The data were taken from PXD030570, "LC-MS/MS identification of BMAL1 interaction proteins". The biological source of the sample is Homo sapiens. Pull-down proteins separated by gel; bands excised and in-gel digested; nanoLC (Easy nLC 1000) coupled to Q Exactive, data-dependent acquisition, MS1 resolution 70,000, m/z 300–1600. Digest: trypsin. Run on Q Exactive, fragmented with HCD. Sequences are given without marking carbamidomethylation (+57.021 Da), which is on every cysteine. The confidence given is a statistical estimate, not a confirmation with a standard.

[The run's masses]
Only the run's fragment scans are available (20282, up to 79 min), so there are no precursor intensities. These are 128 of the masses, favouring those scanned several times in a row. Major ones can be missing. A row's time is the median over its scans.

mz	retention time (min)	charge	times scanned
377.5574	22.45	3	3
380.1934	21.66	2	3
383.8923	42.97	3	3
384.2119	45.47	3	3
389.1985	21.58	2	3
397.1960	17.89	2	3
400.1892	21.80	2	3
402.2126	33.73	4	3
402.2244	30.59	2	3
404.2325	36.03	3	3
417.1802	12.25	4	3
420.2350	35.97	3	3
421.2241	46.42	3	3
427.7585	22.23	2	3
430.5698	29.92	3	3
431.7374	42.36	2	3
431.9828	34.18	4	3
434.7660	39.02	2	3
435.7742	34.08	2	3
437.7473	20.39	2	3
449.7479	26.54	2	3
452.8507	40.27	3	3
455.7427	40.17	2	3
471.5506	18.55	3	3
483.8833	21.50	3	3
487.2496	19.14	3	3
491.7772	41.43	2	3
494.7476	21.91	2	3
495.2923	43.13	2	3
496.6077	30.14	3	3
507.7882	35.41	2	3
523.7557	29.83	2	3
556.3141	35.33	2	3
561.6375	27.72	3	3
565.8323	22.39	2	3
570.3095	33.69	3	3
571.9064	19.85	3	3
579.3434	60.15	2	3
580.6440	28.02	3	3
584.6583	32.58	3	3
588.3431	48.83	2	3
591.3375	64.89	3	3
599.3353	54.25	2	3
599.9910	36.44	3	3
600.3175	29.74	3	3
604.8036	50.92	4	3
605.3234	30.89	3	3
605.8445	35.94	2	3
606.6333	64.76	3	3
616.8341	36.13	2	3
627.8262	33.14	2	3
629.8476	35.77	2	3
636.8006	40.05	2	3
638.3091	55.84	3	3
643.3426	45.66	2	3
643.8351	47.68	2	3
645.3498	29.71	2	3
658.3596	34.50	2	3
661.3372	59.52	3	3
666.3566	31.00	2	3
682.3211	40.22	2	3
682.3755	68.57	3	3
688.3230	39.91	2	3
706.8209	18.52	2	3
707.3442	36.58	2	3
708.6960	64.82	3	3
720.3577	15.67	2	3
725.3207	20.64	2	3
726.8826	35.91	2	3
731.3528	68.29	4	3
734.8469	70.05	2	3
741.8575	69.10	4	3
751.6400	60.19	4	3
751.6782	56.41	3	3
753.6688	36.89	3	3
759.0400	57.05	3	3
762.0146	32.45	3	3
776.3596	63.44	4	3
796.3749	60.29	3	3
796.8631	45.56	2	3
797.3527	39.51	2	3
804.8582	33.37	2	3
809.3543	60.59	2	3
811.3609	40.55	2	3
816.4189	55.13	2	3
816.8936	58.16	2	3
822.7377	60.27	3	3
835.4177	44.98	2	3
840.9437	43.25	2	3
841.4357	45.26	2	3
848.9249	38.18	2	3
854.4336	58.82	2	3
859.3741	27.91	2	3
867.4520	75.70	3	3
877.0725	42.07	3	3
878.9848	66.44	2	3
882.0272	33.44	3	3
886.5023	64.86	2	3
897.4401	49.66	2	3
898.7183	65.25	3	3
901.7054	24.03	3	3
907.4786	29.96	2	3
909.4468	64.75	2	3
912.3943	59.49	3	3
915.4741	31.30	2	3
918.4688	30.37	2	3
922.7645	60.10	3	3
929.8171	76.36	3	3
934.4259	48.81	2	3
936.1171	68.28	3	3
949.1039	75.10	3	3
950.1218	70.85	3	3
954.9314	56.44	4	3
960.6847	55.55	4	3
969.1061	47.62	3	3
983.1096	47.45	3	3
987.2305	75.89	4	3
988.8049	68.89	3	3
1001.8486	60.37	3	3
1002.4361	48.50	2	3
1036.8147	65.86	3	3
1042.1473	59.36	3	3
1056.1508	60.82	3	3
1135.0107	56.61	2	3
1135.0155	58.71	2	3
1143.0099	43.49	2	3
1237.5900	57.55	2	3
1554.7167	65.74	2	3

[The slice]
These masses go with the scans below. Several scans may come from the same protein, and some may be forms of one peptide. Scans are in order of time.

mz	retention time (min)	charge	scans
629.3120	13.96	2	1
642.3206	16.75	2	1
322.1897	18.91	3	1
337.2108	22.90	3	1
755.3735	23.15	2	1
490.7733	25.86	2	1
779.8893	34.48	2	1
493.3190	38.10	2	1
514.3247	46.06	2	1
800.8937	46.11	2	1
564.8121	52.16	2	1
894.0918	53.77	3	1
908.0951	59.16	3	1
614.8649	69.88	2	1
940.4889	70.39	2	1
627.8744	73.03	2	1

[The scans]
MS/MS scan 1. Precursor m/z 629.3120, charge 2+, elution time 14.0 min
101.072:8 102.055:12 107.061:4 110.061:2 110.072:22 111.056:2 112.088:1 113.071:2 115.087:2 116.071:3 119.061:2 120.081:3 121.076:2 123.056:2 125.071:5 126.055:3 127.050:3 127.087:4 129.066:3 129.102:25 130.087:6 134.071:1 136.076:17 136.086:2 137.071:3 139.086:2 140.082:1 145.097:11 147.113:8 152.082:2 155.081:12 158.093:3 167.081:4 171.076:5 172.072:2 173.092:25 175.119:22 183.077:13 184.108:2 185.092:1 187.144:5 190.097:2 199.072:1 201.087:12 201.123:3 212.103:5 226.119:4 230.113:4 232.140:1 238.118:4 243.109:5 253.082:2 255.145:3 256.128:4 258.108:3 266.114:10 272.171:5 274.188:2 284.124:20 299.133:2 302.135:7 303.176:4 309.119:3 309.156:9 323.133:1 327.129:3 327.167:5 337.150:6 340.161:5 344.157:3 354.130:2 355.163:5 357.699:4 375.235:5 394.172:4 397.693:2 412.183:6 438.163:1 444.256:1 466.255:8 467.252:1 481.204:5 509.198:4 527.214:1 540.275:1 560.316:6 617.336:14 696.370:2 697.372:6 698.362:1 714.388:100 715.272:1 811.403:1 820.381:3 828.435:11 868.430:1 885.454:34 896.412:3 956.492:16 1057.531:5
Proposed peptide: EATAGNPGGQTVR (99%)
From: Multifunctional protein CAD (CAD, P27708)
Peak labels: 101.072 imm Q; 102.055 a1; 112.088 imm R-NH3; 127.087 int PG-CO; 129.066 int AG; 155.081 int PG; 158.093 y1-NH3; 172.072 int GN; 173.092 a2; 175.119 y1; 183.077 b2-H2O; 184.108 int NP-CO; 201.087 b2; 201.123 int TV; 212.103 int NP; 230.113 int QT; 243.109 int AGN; 274.188 y2; 284.124 b3-H2O; 302.135 b3; 340.161 int AGNP; 344.157 int TAGN; 355.163 b4-H2O; 357.699 y7²⁺; 375.235 y3; 412.183 b5-H2O; 527.214 b6-NH3; 540.275 int PGGQTV; 560.316 y5; 617.336 y6; 714.388 y7; 811.403 y8-NH3; 828.435 y8; 868.430 y9-NH3; 885.454 y9; 956.492 y10; 1057.531 y11

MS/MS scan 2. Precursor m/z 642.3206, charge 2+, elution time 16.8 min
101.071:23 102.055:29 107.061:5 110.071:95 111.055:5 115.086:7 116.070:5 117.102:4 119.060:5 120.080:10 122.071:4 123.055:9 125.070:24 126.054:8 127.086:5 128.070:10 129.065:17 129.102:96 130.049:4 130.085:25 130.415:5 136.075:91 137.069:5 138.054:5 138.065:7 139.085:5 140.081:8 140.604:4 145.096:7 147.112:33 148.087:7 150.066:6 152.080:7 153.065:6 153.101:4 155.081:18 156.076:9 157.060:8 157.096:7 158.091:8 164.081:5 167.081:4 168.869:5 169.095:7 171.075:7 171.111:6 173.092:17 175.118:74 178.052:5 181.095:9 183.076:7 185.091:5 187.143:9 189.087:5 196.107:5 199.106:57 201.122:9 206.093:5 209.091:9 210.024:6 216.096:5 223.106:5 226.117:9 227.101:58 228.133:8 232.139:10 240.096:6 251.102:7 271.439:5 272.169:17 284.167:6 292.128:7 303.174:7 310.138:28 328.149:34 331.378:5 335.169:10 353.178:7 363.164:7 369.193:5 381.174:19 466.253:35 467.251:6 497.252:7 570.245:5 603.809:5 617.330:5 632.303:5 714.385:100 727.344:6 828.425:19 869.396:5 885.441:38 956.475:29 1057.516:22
Compared with scan 1, this peptide measures about 26.02 Da heavier. Shared peaks include that scan's y1, y6, y7, y8, y9, y10 and y11. Moved by the same mass: scan 1's b2 to 227.101, b3 to 328.149.
Proposed peptide: [Delta:H(2)C(2)]-EATAGNPGGQTVR (70%)
From: Multifunctional protein CAD (CAD, P27708), if the peptide is right
Peak labels: 101.071 imm Q; 102.055 imm E; 128.070 a1; 158.091 y1-NH3; 175.118 y1; 199.106 a2; 209.091 b2-H2O; 227.101 b2; 310.138 b3-H2O; 328.149 b3; 381.174 b4-H2O; 570.245 b6; 617.330 y6; 714.385 y7; 828.425 y8; 885.441 y9; 956.475 y10; 1057.516 y11

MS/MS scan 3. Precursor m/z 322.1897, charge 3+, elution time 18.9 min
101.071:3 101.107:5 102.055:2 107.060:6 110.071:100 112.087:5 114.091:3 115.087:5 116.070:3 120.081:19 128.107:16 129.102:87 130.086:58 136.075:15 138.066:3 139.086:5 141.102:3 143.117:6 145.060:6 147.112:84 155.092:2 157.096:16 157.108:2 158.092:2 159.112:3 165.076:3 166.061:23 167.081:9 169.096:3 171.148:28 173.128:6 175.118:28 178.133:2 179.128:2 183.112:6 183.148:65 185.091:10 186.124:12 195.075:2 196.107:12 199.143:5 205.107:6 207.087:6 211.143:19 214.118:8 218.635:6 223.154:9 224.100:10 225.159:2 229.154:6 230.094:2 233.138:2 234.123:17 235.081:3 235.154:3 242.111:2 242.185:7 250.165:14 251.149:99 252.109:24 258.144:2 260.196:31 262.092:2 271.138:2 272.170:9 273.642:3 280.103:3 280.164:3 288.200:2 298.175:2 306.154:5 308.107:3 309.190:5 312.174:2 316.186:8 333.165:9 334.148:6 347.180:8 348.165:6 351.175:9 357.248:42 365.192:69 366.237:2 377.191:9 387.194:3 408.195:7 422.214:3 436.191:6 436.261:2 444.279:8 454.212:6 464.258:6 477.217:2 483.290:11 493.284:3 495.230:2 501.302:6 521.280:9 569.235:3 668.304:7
Proposed peptide: IHNVGSPLK (99%)
From: DNA mismatch repair protein Msh6 (MSH6, P52701)
Peak labels: 101.107 imm K; 110.071 imm H; 129.102 y1-H2O; 130.086 y1-NH3; 145.060 int GS; 147.112 y1; 157.096 int VG; 167.081 int SP-H2O; 179.128 y3²⁺; 183.148 int PL-CO; 185.091 int SP; 186.124 int NV-CO; 211.143 int PL; 214.118 int NV; 223.154 a2; 224.100 int GSP-H2O; 233.138 b2-H2O; 242.111 int GSP; 242.185 y2-H2O; 251.149 b2; 252.109 int HN; 260.196 y2; 271.138 int NVG; 280.164 int SPL-H2O; 298.175 int SPL; 316.186 p-H2O³⁺; 347.180 b3-H2O; 348.165 b3-NH3; 351.175 int HNV; 357.248 y3; 365.192 b3; 408.195 int HNVG; 436.261 a4; 444.279 y4; 464.258 b4; 483.290 y5-H2O; 493.284 a5; 501.302 y5; 521.280 b5

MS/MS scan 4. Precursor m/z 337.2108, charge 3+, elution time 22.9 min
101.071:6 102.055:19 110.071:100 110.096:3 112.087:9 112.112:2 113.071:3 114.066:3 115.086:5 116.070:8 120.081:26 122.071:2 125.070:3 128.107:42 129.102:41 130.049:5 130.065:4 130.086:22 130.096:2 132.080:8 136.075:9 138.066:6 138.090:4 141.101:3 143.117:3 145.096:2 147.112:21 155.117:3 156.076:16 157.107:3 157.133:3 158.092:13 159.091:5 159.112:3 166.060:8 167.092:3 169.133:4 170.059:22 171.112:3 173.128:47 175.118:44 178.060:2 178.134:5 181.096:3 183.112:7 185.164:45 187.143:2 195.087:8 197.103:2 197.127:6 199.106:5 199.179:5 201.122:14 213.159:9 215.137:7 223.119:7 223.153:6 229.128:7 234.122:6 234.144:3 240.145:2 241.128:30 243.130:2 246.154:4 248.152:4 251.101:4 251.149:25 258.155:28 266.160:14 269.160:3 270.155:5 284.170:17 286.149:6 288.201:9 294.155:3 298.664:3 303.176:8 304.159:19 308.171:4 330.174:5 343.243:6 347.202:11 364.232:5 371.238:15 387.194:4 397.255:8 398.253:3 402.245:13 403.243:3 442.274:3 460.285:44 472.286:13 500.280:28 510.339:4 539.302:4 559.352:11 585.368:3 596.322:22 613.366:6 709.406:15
Proposed peptide: TRLELLHK (99%)
From: ORC ubiquitin ligase 1 (OBI1, Q5W0B1)
Peak labels: 102.055 imm E; 110.071 imm H; 112.087 imm R-NH3; 129.102 y1-H2O; 130.086 y1-NH3; 147.112 y1; 240.145 b2-H2O; 241.128 b2-NH3; 258.155 b2; 266.160 y2-H2O; 284.170 y2; 343.243 a3; 364.232 int LLH; 371.238 b3; 397.255 y3; 472.286 a4; 500.280 b4; 510.339 y4; 585.368 a5; 613.366 b5

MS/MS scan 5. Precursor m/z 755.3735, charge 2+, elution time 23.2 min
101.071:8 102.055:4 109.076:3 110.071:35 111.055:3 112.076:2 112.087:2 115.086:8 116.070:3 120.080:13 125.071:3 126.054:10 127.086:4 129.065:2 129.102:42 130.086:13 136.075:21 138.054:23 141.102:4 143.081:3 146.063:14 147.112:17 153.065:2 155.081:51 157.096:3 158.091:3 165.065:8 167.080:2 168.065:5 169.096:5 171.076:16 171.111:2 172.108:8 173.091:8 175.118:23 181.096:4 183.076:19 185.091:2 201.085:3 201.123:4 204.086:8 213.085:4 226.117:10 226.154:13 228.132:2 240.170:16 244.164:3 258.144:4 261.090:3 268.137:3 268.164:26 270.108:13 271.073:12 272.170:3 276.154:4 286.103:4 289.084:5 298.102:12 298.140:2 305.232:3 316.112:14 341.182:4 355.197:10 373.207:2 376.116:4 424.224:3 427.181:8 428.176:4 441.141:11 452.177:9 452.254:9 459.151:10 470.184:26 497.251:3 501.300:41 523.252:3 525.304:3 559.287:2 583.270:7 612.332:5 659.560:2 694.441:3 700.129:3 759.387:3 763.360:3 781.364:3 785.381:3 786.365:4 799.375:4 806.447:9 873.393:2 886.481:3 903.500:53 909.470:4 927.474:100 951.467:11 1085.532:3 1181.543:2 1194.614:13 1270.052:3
Proposed peptide: [Acetyl]-ASDPGLPAEEPKEK (85%)
From: Multifunctional protein CAD (CAD, P27708)
Peak labels: 102.055 imm E; 129.102 y1-H2O; 130.086 y1-NH3; 147.112 y1; 173.091 a2; 183.076 b2-H2O; 201.085 b2; 258.144 y2-H2O; 268.164 int PGL; 270.108 int DPG; 276.154 y2; 298.102 b3-H2O; 298.140 int PAE; 316.112 b3; 355.197 int EPK; 427.181 int PAEE; 452.177 b5-H2O; 470.184 b5; 501.300 y4; 583.270 b6; 612.332 y5-H2O; 759.387 y6; 909.470 y8-H2O; 927.474 y8

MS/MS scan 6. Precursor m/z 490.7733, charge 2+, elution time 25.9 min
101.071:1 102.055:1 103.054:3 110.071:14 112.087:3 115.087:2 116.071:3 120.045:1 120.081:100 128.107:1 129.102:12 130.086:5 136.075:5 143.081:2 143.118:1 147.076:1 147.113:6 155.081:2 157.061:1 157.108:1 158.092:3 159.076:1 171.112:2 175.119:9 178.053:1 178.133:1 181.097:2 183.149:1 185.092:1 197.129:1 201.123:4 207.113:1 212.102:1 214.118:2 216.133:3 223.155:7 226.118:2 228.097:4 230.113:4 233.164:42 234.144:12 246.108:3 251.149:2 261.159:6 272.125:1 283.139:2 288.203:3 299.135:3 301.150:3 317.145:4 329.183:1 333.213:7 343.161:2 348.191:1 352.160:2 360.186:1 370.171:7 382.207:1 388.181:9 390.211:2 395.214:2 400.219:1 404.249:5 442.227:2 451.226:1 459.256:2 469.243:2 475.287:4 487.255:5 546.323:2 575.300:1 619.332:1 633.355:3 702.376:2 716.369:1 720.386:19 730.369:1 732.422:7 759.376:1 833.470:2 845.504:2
Proposed peptide: FLSSAAAVSK (99%)
From: Multifunctional protein CAD (CAD, P27708)
Peak labels: 115.087 int AA-CO; 120.081 imm F; 129.102 y1-H2O; 130.086 y1-NH3; 143.081 int AA; 143.118 int AV-CO; 147.113 y1; 159.076 int SA; 171.112 int AV; 201.123 int LS; 212.102 int SAA-H2O; 214.118 int AAA; 216.133 y2-H2O; 228.097 int SSA-H2O; 230.113 int SAA; 233.164 a2; 234.144 y2; 246.108 int SSA; 261.159 b2; 301.150 int SAAA; 317.145 int SSAA; 329.183 int AAVS; 333.213 y3; 348.191 b3; 404.249 y4; 475.287 y5; 546.323 y6; 633.355 y7; 702.376 y8-H2O; 720.386 y8; 833.470 y9

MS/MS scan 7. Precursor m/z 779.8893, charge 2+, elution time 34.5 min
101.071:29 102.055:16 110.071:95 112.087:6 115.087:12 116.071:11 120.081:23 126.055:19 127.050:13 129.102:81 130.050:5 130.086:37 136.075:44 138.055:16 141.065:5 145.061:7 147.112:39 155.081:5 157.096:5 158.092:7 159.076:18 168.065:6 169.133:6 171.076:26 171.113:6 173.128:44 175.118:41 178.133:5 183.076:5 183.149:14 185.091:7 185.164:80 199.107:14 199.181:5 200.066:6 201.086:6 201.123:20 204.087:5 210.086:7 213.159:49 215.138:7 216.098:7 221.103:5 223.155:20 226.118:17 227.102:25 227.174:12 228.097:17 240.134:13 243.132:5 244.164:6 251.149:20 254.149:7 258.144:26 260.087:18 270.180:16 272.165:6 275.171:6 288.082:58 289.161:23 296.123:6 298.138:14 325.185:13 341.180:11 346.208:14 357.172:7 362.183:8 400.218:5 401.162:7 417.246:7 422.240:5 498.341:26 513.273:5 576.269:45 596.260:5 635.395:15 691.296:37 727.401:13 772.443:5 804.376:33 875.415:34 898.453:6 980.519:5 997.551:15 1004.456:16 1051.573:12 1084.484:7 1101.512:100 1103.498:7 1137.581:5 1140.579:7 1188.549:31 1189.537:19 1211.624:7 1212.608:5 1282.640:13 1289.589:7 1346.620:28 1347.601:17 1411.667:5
Proposed peptide: VLGTSPEAIDSAENR (99%)
From: Multifunctional protein CAD (CAD, P27708)
Peak labels: 102.055 imm E; 112.087 imm R-NH3; 158.092 y1-NH3; 175.118 y1; 185.164 a2; 213.159 b2; 270.180 b3; 289.161 y2; 298.138 int PEA; 576.269 y5; 691.296 y6; 804.376 y7; 875.415 y8; 1004.456 y9; 1084.484 y10-NH3; 1101.512 y10; 1188.549 y11; 1289.589 y12; 1346.620 y13

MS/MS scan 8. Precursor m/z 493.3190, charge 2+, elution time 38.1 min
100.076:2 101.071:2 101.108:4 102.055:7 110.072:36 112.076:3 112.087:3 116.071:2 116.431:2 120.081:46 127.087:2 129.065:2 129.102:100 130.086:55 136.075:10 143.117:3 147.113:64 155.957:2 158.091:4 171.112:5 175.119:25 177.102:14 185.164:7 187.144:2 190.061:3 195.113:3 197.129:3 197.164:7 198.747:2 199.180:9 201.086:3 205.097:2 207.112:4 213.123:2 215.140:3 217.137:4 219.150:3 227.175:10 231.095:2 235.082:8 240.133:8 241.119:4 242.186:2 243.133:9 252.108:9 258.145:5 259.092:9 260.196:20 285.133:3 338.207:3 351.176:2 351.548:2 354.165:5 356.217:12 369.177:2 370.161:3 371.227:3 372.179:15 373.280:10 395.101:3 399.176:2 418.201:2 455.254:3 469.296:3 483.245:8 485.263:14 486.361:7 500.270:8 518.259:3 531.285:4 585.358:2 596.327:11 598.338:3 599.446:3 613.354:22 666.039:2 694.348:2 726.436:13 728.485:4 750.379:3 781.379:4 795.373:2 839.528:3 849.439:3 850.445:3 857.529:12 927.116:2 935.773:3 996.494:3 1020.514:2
Proposed peptide: KEEILLIK (99%)
From: Multifunctional protein CAD (CAD, P27708)
Peak labels: 101.108 a1; 102.055 imm E; 129.102 y1-H2O; 130.086 y1-NH3; 147.113 y1; 240.133 b2-H2O; 241.119 b2-NH3; 242.186 y2-H2O; 258.145 b2; 260.196 y2; 338.207 int EIL-H2O; 356.217 int EIL; 369.177 b3-H2O; 370.161 b3-NH3; 373.280 y3; 483.245 b4-NH3; 485.263 int EEIL; 486.361 y4; 500.270 b4; 585.358 a5; 596.327 b5-NH3; 599.446 y5; 613.354 b5; 726.436 b6; 728.485 y6; 839.528 b7; 857.529 y7

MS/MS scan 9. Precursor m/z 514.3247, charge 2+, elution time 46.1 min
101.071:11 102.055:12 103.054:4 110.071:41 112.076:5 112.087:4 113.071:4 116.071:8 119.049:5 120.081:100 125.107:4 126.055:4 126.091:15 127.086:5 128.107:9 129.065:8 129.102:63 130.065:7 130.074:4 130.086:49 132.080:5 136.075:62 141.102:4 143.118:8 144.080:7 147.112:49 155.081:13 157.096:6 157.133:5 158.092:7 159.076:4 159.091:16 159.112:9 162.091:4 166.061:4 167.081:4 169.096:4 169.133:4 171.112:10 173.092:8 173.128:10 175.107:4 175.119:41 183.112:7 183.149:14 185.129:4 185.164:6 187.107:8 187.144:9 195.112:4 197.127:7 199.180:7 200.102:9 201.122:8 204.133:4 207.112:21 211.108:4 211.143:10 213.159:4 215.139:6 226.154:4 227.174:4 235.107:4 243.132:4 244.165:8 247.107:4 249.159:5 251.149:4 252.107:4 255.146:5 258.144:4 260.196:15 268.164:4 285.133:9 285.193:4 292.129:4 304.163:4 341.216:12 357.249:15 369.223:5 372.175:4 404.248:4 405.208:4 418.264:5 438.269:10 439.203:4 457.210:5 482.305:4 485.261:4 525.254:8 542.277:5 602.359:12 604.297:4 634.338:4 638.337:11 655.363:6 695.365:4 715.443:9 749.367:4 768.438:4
Proposed peptide: [Acetyl]-KEEILLIK (40%)
From: Multifunctional protein CAD (CAD, P27708), if the peptide is right
Peak labels: 102.055 imm E; 129.102 y1-H2O; 130.086 y1-NH3; 143.118 a1; 147.112 y1; 171.112 b1; 260.196 y2; 525.254 b4-NH3; 542.277 b4; 638.337 b5-NH3; 655.363 b5

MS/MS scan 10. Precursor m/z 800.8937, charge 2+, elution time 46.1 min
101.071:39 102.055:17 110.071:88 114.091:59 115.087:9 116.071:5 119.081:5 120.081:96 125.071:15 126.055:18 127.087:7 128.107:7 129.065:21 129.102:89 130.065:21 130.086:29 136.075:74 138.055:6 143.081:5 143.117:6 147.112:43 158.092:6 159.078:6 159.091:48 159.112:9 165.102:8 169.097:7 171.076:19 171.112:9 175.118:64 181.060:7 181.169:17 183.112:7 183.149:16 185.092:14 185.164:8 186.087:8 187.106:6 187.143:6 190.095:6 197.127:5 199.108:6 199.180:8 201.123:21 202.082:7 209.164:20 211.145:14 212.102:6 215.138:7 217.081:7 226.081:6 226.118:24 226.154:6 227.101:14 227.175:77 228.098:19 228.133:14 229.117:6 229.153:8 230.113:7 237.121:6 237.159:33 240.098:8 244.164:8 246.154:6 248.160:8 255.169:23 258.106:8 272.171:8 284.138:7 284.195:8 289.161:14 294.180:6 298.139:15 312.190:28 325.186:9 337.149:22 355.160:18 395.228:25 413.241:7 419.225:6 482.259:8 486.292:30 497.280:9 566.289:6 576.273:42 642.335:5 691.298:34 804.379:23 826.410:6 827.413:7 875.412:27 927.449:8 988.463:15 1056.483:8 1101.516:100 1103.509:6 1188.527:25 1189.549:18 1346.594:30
Compared with scan 7, the neutral mass is about 42.01 Da heavier. The peaks in common include scan 7's y2, y5, y6, y7, y8, y10, y11 and y13. Shifted by that mass: scan 7's b2 to 255.169, b3 to 312.190.
Proposed peptide: [Acetyl]-VLGTSPEAIDSAENR (80%)
From: Multifunctional protein CAD (CAD, P27708), if the peptide is right
Peak labels: 102.055 imm E; 114.091 a1; 158.092 y1-NH3; 175.118 y1; 227.175 a2; 237.159 b2-H2O; 255.169 b2; 284.195 a3; 289.161 y2; 294.180 b3-H2O; 298.139 int PEA; 312.190 b3; 395.228 b4-H2O; 413.241 b4; 482.259 b5-H2O; 576.273 y5; 691.298 y6; 804.379 y7; 875.412 y8; 1101.516 y10; 1188.527 y11; 1346.594 y13

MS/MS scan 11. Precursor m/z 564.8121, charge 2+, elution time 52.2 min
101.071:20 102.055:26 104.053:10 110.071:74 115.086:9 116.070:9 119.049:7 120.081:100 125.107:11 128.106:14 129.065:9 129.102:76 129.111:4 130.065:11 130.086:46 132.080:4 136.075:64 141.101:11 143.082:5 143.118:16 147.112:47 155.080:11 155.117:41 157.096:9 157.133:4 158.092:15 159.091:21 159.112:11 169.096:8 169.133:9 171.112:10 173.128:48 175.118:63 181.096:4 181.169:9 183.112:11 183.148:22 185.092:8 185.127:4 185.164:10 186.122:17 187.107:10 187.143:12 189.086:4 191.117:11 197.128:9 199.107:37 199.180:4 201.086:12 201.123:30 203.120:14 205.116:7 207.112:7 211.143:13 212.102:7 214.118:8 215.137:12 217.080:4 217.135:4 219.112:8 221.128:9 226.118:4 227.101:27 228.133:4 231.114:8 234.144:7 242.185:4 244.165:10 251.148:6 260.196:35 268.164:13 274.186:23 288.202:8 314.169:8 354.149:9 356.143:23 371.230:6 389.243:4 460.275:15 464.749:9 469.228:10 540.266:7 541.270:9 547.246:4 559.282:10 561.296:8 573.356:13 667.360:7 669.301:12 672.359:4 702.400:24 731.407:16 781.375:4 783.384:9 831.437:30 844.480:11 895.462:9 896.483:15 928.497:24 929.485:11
Proposed peptide: LSPEELAELK (99%)
From: tRNA (uracil-5-)-methyltransferase homolog A (TRMT2A, Q8IZ69)
Peak labels: 102.055 imm E; 129.102 y1-H2O; 130.086 y1-NH3; 147.112 y1; 173.128 a2; 183.112 b2-H2O; 201.123 b2; 242.185 y2-H2O; 260.196 y2; 314.169 int ELA; 356.143 int PEE; 371.230 y3-H2O; 389.243 y3; 460.275 y4; 464.749 y8²⁺; 469.228 int PEEL; 540.266 int PEELA; 573.356 y5; 669.301 int PEELAE; 702.400 y6; 831.437 y7; 928.497 y8

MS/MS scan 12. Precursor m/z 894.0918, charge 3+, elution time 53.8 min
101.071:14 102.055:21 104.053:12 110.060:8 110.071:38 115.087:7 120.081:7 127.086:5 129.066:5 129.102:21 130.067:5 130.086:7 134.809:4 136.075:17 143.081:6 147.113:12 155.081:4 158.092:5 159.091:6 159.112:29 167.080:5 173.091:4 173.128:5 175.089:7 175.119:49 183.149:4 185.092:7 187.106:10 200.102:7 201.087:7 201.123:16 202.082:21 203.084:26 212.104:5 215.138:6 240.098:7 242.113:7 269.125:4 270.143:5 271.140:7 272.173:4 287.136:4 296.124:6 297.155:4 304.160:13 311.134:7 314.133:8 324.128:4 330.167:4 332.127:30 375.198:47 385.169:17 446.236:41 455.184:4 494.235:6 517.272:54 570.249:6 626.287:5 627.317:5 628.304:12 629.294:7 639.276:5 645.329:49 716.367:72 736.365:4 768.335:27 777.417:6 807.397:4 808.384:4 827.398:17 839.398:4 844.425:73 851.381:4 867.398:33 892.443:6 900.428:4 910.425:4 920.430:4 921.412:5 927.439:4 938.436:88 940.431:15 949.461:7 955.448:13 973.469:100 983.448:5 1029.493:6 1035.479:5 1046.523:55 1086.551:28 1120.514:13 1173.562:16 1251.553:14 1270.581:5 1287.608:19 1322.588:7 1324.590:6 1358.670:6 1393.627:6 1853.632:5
Proposed peptide: MAEIGEHVAPSEAANSLEQAQAAAER (99%)
From: Multifunctional protein CAD (CAD, P27708)
Peak labels: 101.071 imm Q; 102.055 imm E; 104.053 imm M; 110.071 imm H; 115.087 int AA-CO; 143.081 int AA; 158.092 y1-NH3; 167.080 int PS-H2O; 173.091 int AE-CO; 173.128 int SL-CO; 175.089 a2; 175.119 y1; 185.092 int PS; 200.102 int QA; 201.087 int AE; 201.123 int SL; 202.082 int NS; 203.084 b2; 271.140 int AQA; 287.136 y2-NH3; 296.124 int PSE-H2O; 304.160 y2; 314.133 int PSE; 324.128 int GEH; 330.167 int SLE; 332.127 b3; 375.198 y3; 385.169 int APSE; 446.236 y4; 517.272 y5; 570.249 int PSEAAN; 626.287 b12²⁺; 627.317 y6-H2O; 628.304 y6-NH3; 645.329 y6; 716.367 y7; 768.335 b7; 827.398 y8-NH3; 844.425 y8; 867.398 b8; 920.430 b9-H2O; 938.436 b9; 955.448 y9-H2O; 973.469 y9; 1035.479 b10; 1086.551 y10; 1251.553 b12; 1270.581 y12-NH3; 1287.608 y12; 1322.588 b13; 1358.670 y13; 1393.627 b14

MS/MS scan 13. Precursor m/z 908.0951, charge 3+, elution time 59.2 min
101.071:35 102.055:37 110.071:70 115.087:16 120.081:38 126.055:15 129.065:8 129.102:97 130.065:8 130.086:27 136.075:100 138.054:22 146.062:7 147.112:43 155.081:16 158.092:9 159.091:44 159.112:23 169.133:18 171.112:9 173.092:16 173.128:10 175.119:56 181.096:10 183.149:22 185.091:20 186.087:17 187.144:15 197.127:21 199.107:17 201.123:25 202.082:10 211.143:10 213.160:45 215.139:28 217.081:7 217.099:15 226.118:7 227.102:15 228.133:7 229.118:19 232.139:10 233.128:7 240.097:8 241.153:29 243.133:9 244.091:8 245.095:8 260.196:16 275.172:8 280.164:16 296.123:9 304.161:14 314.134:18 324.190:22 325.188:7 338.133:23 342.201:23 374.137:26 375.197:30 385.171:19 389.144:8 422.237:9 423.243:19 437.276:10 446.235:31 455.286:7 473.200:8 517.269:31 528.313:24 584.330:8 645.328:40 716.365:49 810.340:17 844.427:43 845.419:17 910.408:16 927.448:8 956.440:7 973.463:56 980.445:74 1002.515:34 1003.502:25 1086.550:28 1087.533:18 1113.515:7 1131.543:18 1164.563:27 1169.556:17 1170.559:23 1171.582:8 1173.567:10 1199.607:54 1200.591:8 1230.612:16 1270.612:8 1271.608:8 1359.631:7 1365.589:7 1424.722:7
Compared with scan 12, this peptide measures about 42.01 Da heavier. Recurring here: that scan's y3, y4, y5, y6, y7, y8, y9 and y10. Moved by the same mass: scan 12's b2 to 245.095, b3 to 374.137, b7 to 810.340, b9 to 980.445.
Proposed peptide: [Acetyl]-MAEIGEHVAPSEAANSLEQAQAAAER (85%)
From: Multifunctional protein CAD (CAD, P27708)
Peak labels: 101.071 imm Q; 102.055 imm E; 110.071 imm H; 146.062 a1; 158.092 y1-NH3; 175.119 y1; 217.099 a2; 245.095 b2; 296.123 int PSE-H2O; 304.161 y2; 314.134 int PSE; 374.137 b3; 375.197 y3; 385.171 int APSE; 446.235 y4; 517.269 y5; 645.328 y6; 716.365 y7; 810.340 b7; 844.427 y8; 956.440 y9-NH3; 973.463 y9; 980.445 b9; 1086.550 y10; 1173.567 y11; 1270.612 y12-NH3; 1271.608 y12-NH3 isotope

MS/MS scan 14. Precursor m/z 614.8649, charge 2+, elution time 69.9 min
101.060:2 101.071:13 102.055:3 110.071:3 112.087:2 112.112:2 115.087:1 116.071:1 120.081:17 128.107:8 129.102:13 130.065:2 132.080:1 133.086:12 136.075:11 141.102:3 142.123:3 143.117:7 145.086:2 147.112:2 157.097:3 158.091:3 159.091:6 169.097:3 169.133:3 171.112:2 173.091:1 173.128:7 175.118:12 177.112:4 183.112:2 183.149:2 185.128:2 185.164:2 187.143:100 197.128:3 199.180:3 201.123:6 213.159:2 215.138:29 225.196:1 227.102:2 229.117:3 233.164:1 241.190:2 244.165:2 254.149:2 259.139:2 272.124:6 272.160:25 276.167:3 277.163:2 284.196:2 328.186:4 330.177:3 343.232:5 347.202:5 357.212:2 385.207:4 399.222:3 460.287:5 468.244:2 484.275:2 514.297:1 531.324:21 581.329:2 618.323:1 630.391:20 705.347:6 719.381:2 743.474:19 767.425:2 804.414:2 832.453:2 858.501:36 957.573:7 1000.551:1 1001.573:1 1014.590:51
Proposed peptide: TLGVDLVALATR (99%)
From: Multifunctional protein CAD (CAD, P27708)
Peak labels: 112.087 imm R-NH3; 129.102 int GV-CO; 143.117 int LG-CO; 157.097 int GV; 158.091 y1-NH3; 171.112 int LG; 173.091 int AT; 175.118 y1; 185.128 int AL; 185.164 int LV-CO; 187.143 a2; 197.128 b2-H2O; 201.123 int DL-CO; 213.159 int LV; 215.138 b2; 229.117 int DL; 244.165 a3; 254.149 b3-H2O; 259.139 y2-NH3; 272.124 int GVD; 272.160 b3; 276.167 y2; 284.196 int LVA; 328.186 int VDL; 330.177 y3-NH3; 347.202 y3; 357.212 int ALAT; 385.207 int LGVD; 399.222 int DLVA; 460.287 y4; 468.244 b5-H2O; 514.297 y5-NH3; 531.324 y5; 581.329 b6-H2O; 630.391 y6; 743.474 y7; 858.501 y8; 957.573 y9; 1014.590 y10

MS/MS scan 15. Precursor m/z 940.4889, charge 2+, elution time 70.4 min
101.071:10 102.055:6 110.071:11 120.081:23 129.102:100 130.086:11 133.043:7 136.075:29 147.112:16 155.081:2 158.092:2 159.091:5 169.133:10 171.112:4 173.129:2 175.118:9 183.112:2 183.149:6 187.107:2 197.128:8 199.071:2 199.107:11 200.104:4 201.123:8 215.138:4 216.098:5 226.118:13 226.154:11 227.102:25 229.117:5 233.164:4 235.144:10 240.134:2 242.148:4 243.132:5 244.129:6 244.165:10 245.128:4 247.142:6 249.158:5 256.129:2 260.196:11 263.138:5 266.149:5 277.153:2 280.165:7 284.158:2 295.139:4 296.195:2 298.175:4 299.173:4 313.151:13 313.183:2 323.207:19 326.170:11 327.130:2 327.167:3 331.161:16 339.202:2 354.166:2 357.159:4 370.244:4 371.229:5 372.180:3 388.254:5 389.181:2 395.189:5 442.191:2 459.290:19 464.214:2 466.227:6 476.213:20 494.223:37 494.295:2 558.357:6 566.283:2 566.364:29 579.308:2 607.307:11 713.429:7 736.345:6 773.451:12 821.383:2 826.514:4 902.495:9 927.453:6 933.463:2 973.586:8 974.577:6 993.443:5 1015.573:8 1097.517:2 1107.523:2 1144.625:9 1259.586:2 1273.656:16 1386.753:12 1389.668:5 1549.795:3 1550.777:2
Proposed peptide: SDKYIEELESQVAQLK (99%)
From: ORC ubiquitin ligase 1 (OBI1, Q5W0B1)
Peak labels: 101.071 imm Q; 102.055 imm E; 129.102 y1-H2O; 130.086 y1-NH3; 136.075 imm Y; 147.112 y1; 260.196 y2; 299.173 int QVA; 313.151 b3-H2O; 313.183 int AQL; 331.161 b3; 370.244 y3-H2O; 371.229 y3-NH3; 388.254 y3; 459.290 y4; 466.227 a4; 476.213 b4-H2O; 494.223 b4; 558.357 y5; 579.308 a5; 607.307 b5; 736.345 b6; 773.451 y7; 902.495 y8; 1015.573 y9; 1107.523 b9; 1144.625 y10; 1273.656 y11; 1386.753 y12; 1549.795 y13

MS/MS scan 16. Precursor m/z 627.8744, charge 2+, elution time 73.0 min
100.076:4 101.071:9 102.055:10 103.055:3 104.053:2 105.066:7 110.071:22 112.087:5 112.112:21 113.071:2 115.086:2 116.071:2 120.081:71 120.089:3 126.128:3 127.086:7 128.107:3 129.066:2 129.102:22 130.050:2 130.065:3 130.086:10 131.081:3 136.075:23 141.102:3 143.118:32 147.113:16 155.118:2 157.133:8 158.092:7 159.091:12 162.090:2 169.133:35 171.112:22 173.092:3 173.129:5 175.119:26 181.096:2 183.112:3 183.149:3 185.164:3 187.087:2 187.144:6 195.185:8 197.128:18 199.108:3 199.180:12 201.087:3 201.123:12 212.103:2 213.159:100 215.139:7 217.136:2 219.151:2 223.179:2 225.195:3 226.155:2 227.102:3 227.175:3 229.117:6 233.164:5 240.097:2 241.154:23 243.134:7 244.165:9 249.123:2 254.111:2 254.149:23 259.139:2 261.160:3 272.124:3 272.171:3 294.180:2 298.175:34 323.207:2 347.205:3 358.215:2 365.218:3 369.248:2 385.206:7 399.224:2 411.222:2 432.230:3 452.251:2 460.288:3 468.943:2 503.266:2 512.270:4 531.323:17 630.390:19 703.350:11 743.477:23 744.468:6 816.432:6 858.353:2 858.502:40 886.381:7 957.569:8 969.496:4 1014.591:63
Relative to scan 14, the neutral mass is about 26.02 Da heavier. Shared peaks include scan 14's y3, y4, y5, y6, y7, y8, y9 and y10. Moved by the same mass: that scan's b2 to 241.154, b3 to 298.175.
Proposed peptide: [Delta:H(2)C(2)]-TLGVDLVALATR (75%)
From: Multifunctional protein CAD (CAD, P27708), if the peptide is right
Peak labels: 100.076 a1; 112.087 imm R-NH3; 158.092 y1-NH3; 175.119 y1; 213.159 a2; 241.154 b2; 259.139 y2-NH3; 272.124 int GVD; 298.175 b3; 347.205 y3; 385.206 int LGVD; 399.224 int DLVA; 460.288 y4; 512.270 b5; 531.323 y5; 630.390 y6; 743.477 y7; 858.502 y8; 957.569 y9; 1014.591 y10

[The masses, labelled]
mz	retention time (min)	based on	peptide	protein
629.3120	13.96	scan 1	EATAGNPGGQTVR	CAD
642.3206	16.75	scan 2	[Delta:H(2)C(2)]-EATAGNPGGQTVR (uncertain)	CAD, if the peptide is right
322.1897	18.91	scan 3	IHNVGSPLK	MSH6
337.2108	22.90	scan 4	TRLELLHK	OBI1
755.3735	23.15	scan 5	[Acetyl]-ASDPGLPAEEPKEK	CAD
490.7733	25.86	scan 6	FLSSAAAVSK	CAD
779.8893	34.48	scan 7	VLGTSPEAIDSAENR	CAD
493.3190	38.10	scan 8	KEEILLIK	CAD
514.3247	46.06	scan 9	[Acetyl]-KEEILLIK (only a guess)	CAD, if the peptide is right
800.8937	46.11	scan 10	[Acetyl]-VLGTSPEAIDSAENR (uncertain)	CAD, if the peptide is right
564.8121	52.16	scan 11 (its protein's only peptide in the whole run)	LSPEELAELK	TRMT2A (rests on one peptide)
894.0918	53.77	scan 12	MAEIGEHVAPSEAANSLEQAQAAAER	CAD
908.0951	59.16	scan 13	[Acetyl]-MAEIGEHVAPSEAANSLEQAQAAAER	CAD
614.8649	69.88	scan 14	TLGVDLVALATR	CAD
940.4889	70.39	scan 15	SDKYIEELESQVAQLK	OBI1
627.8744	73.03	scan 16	[Delta:H(2)C(2)]-TLGVDLVALATR (uncertain)	CAD, if the peptide is right

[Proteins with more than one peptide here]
- Scans 1, 5, 6, 7, 8, 12, 13 and 14: 7 peptides of Multifunctional protein CAD (CAD, P27708). These scans cover residues 359-371, 522-547, 1034-1048, 1110-1119, 1229-1240, 1618-1625 and 1858-1871 of its 2225 residues. Scans 2, 9, 10 and 16 may belong here too.
- Scans 4 and 15: 2 peptides of ORC ubiquitin ligase 1 (OBI1, Q5W0B1). These scans cover residues 90-97 and 243-258 of its 726 residues.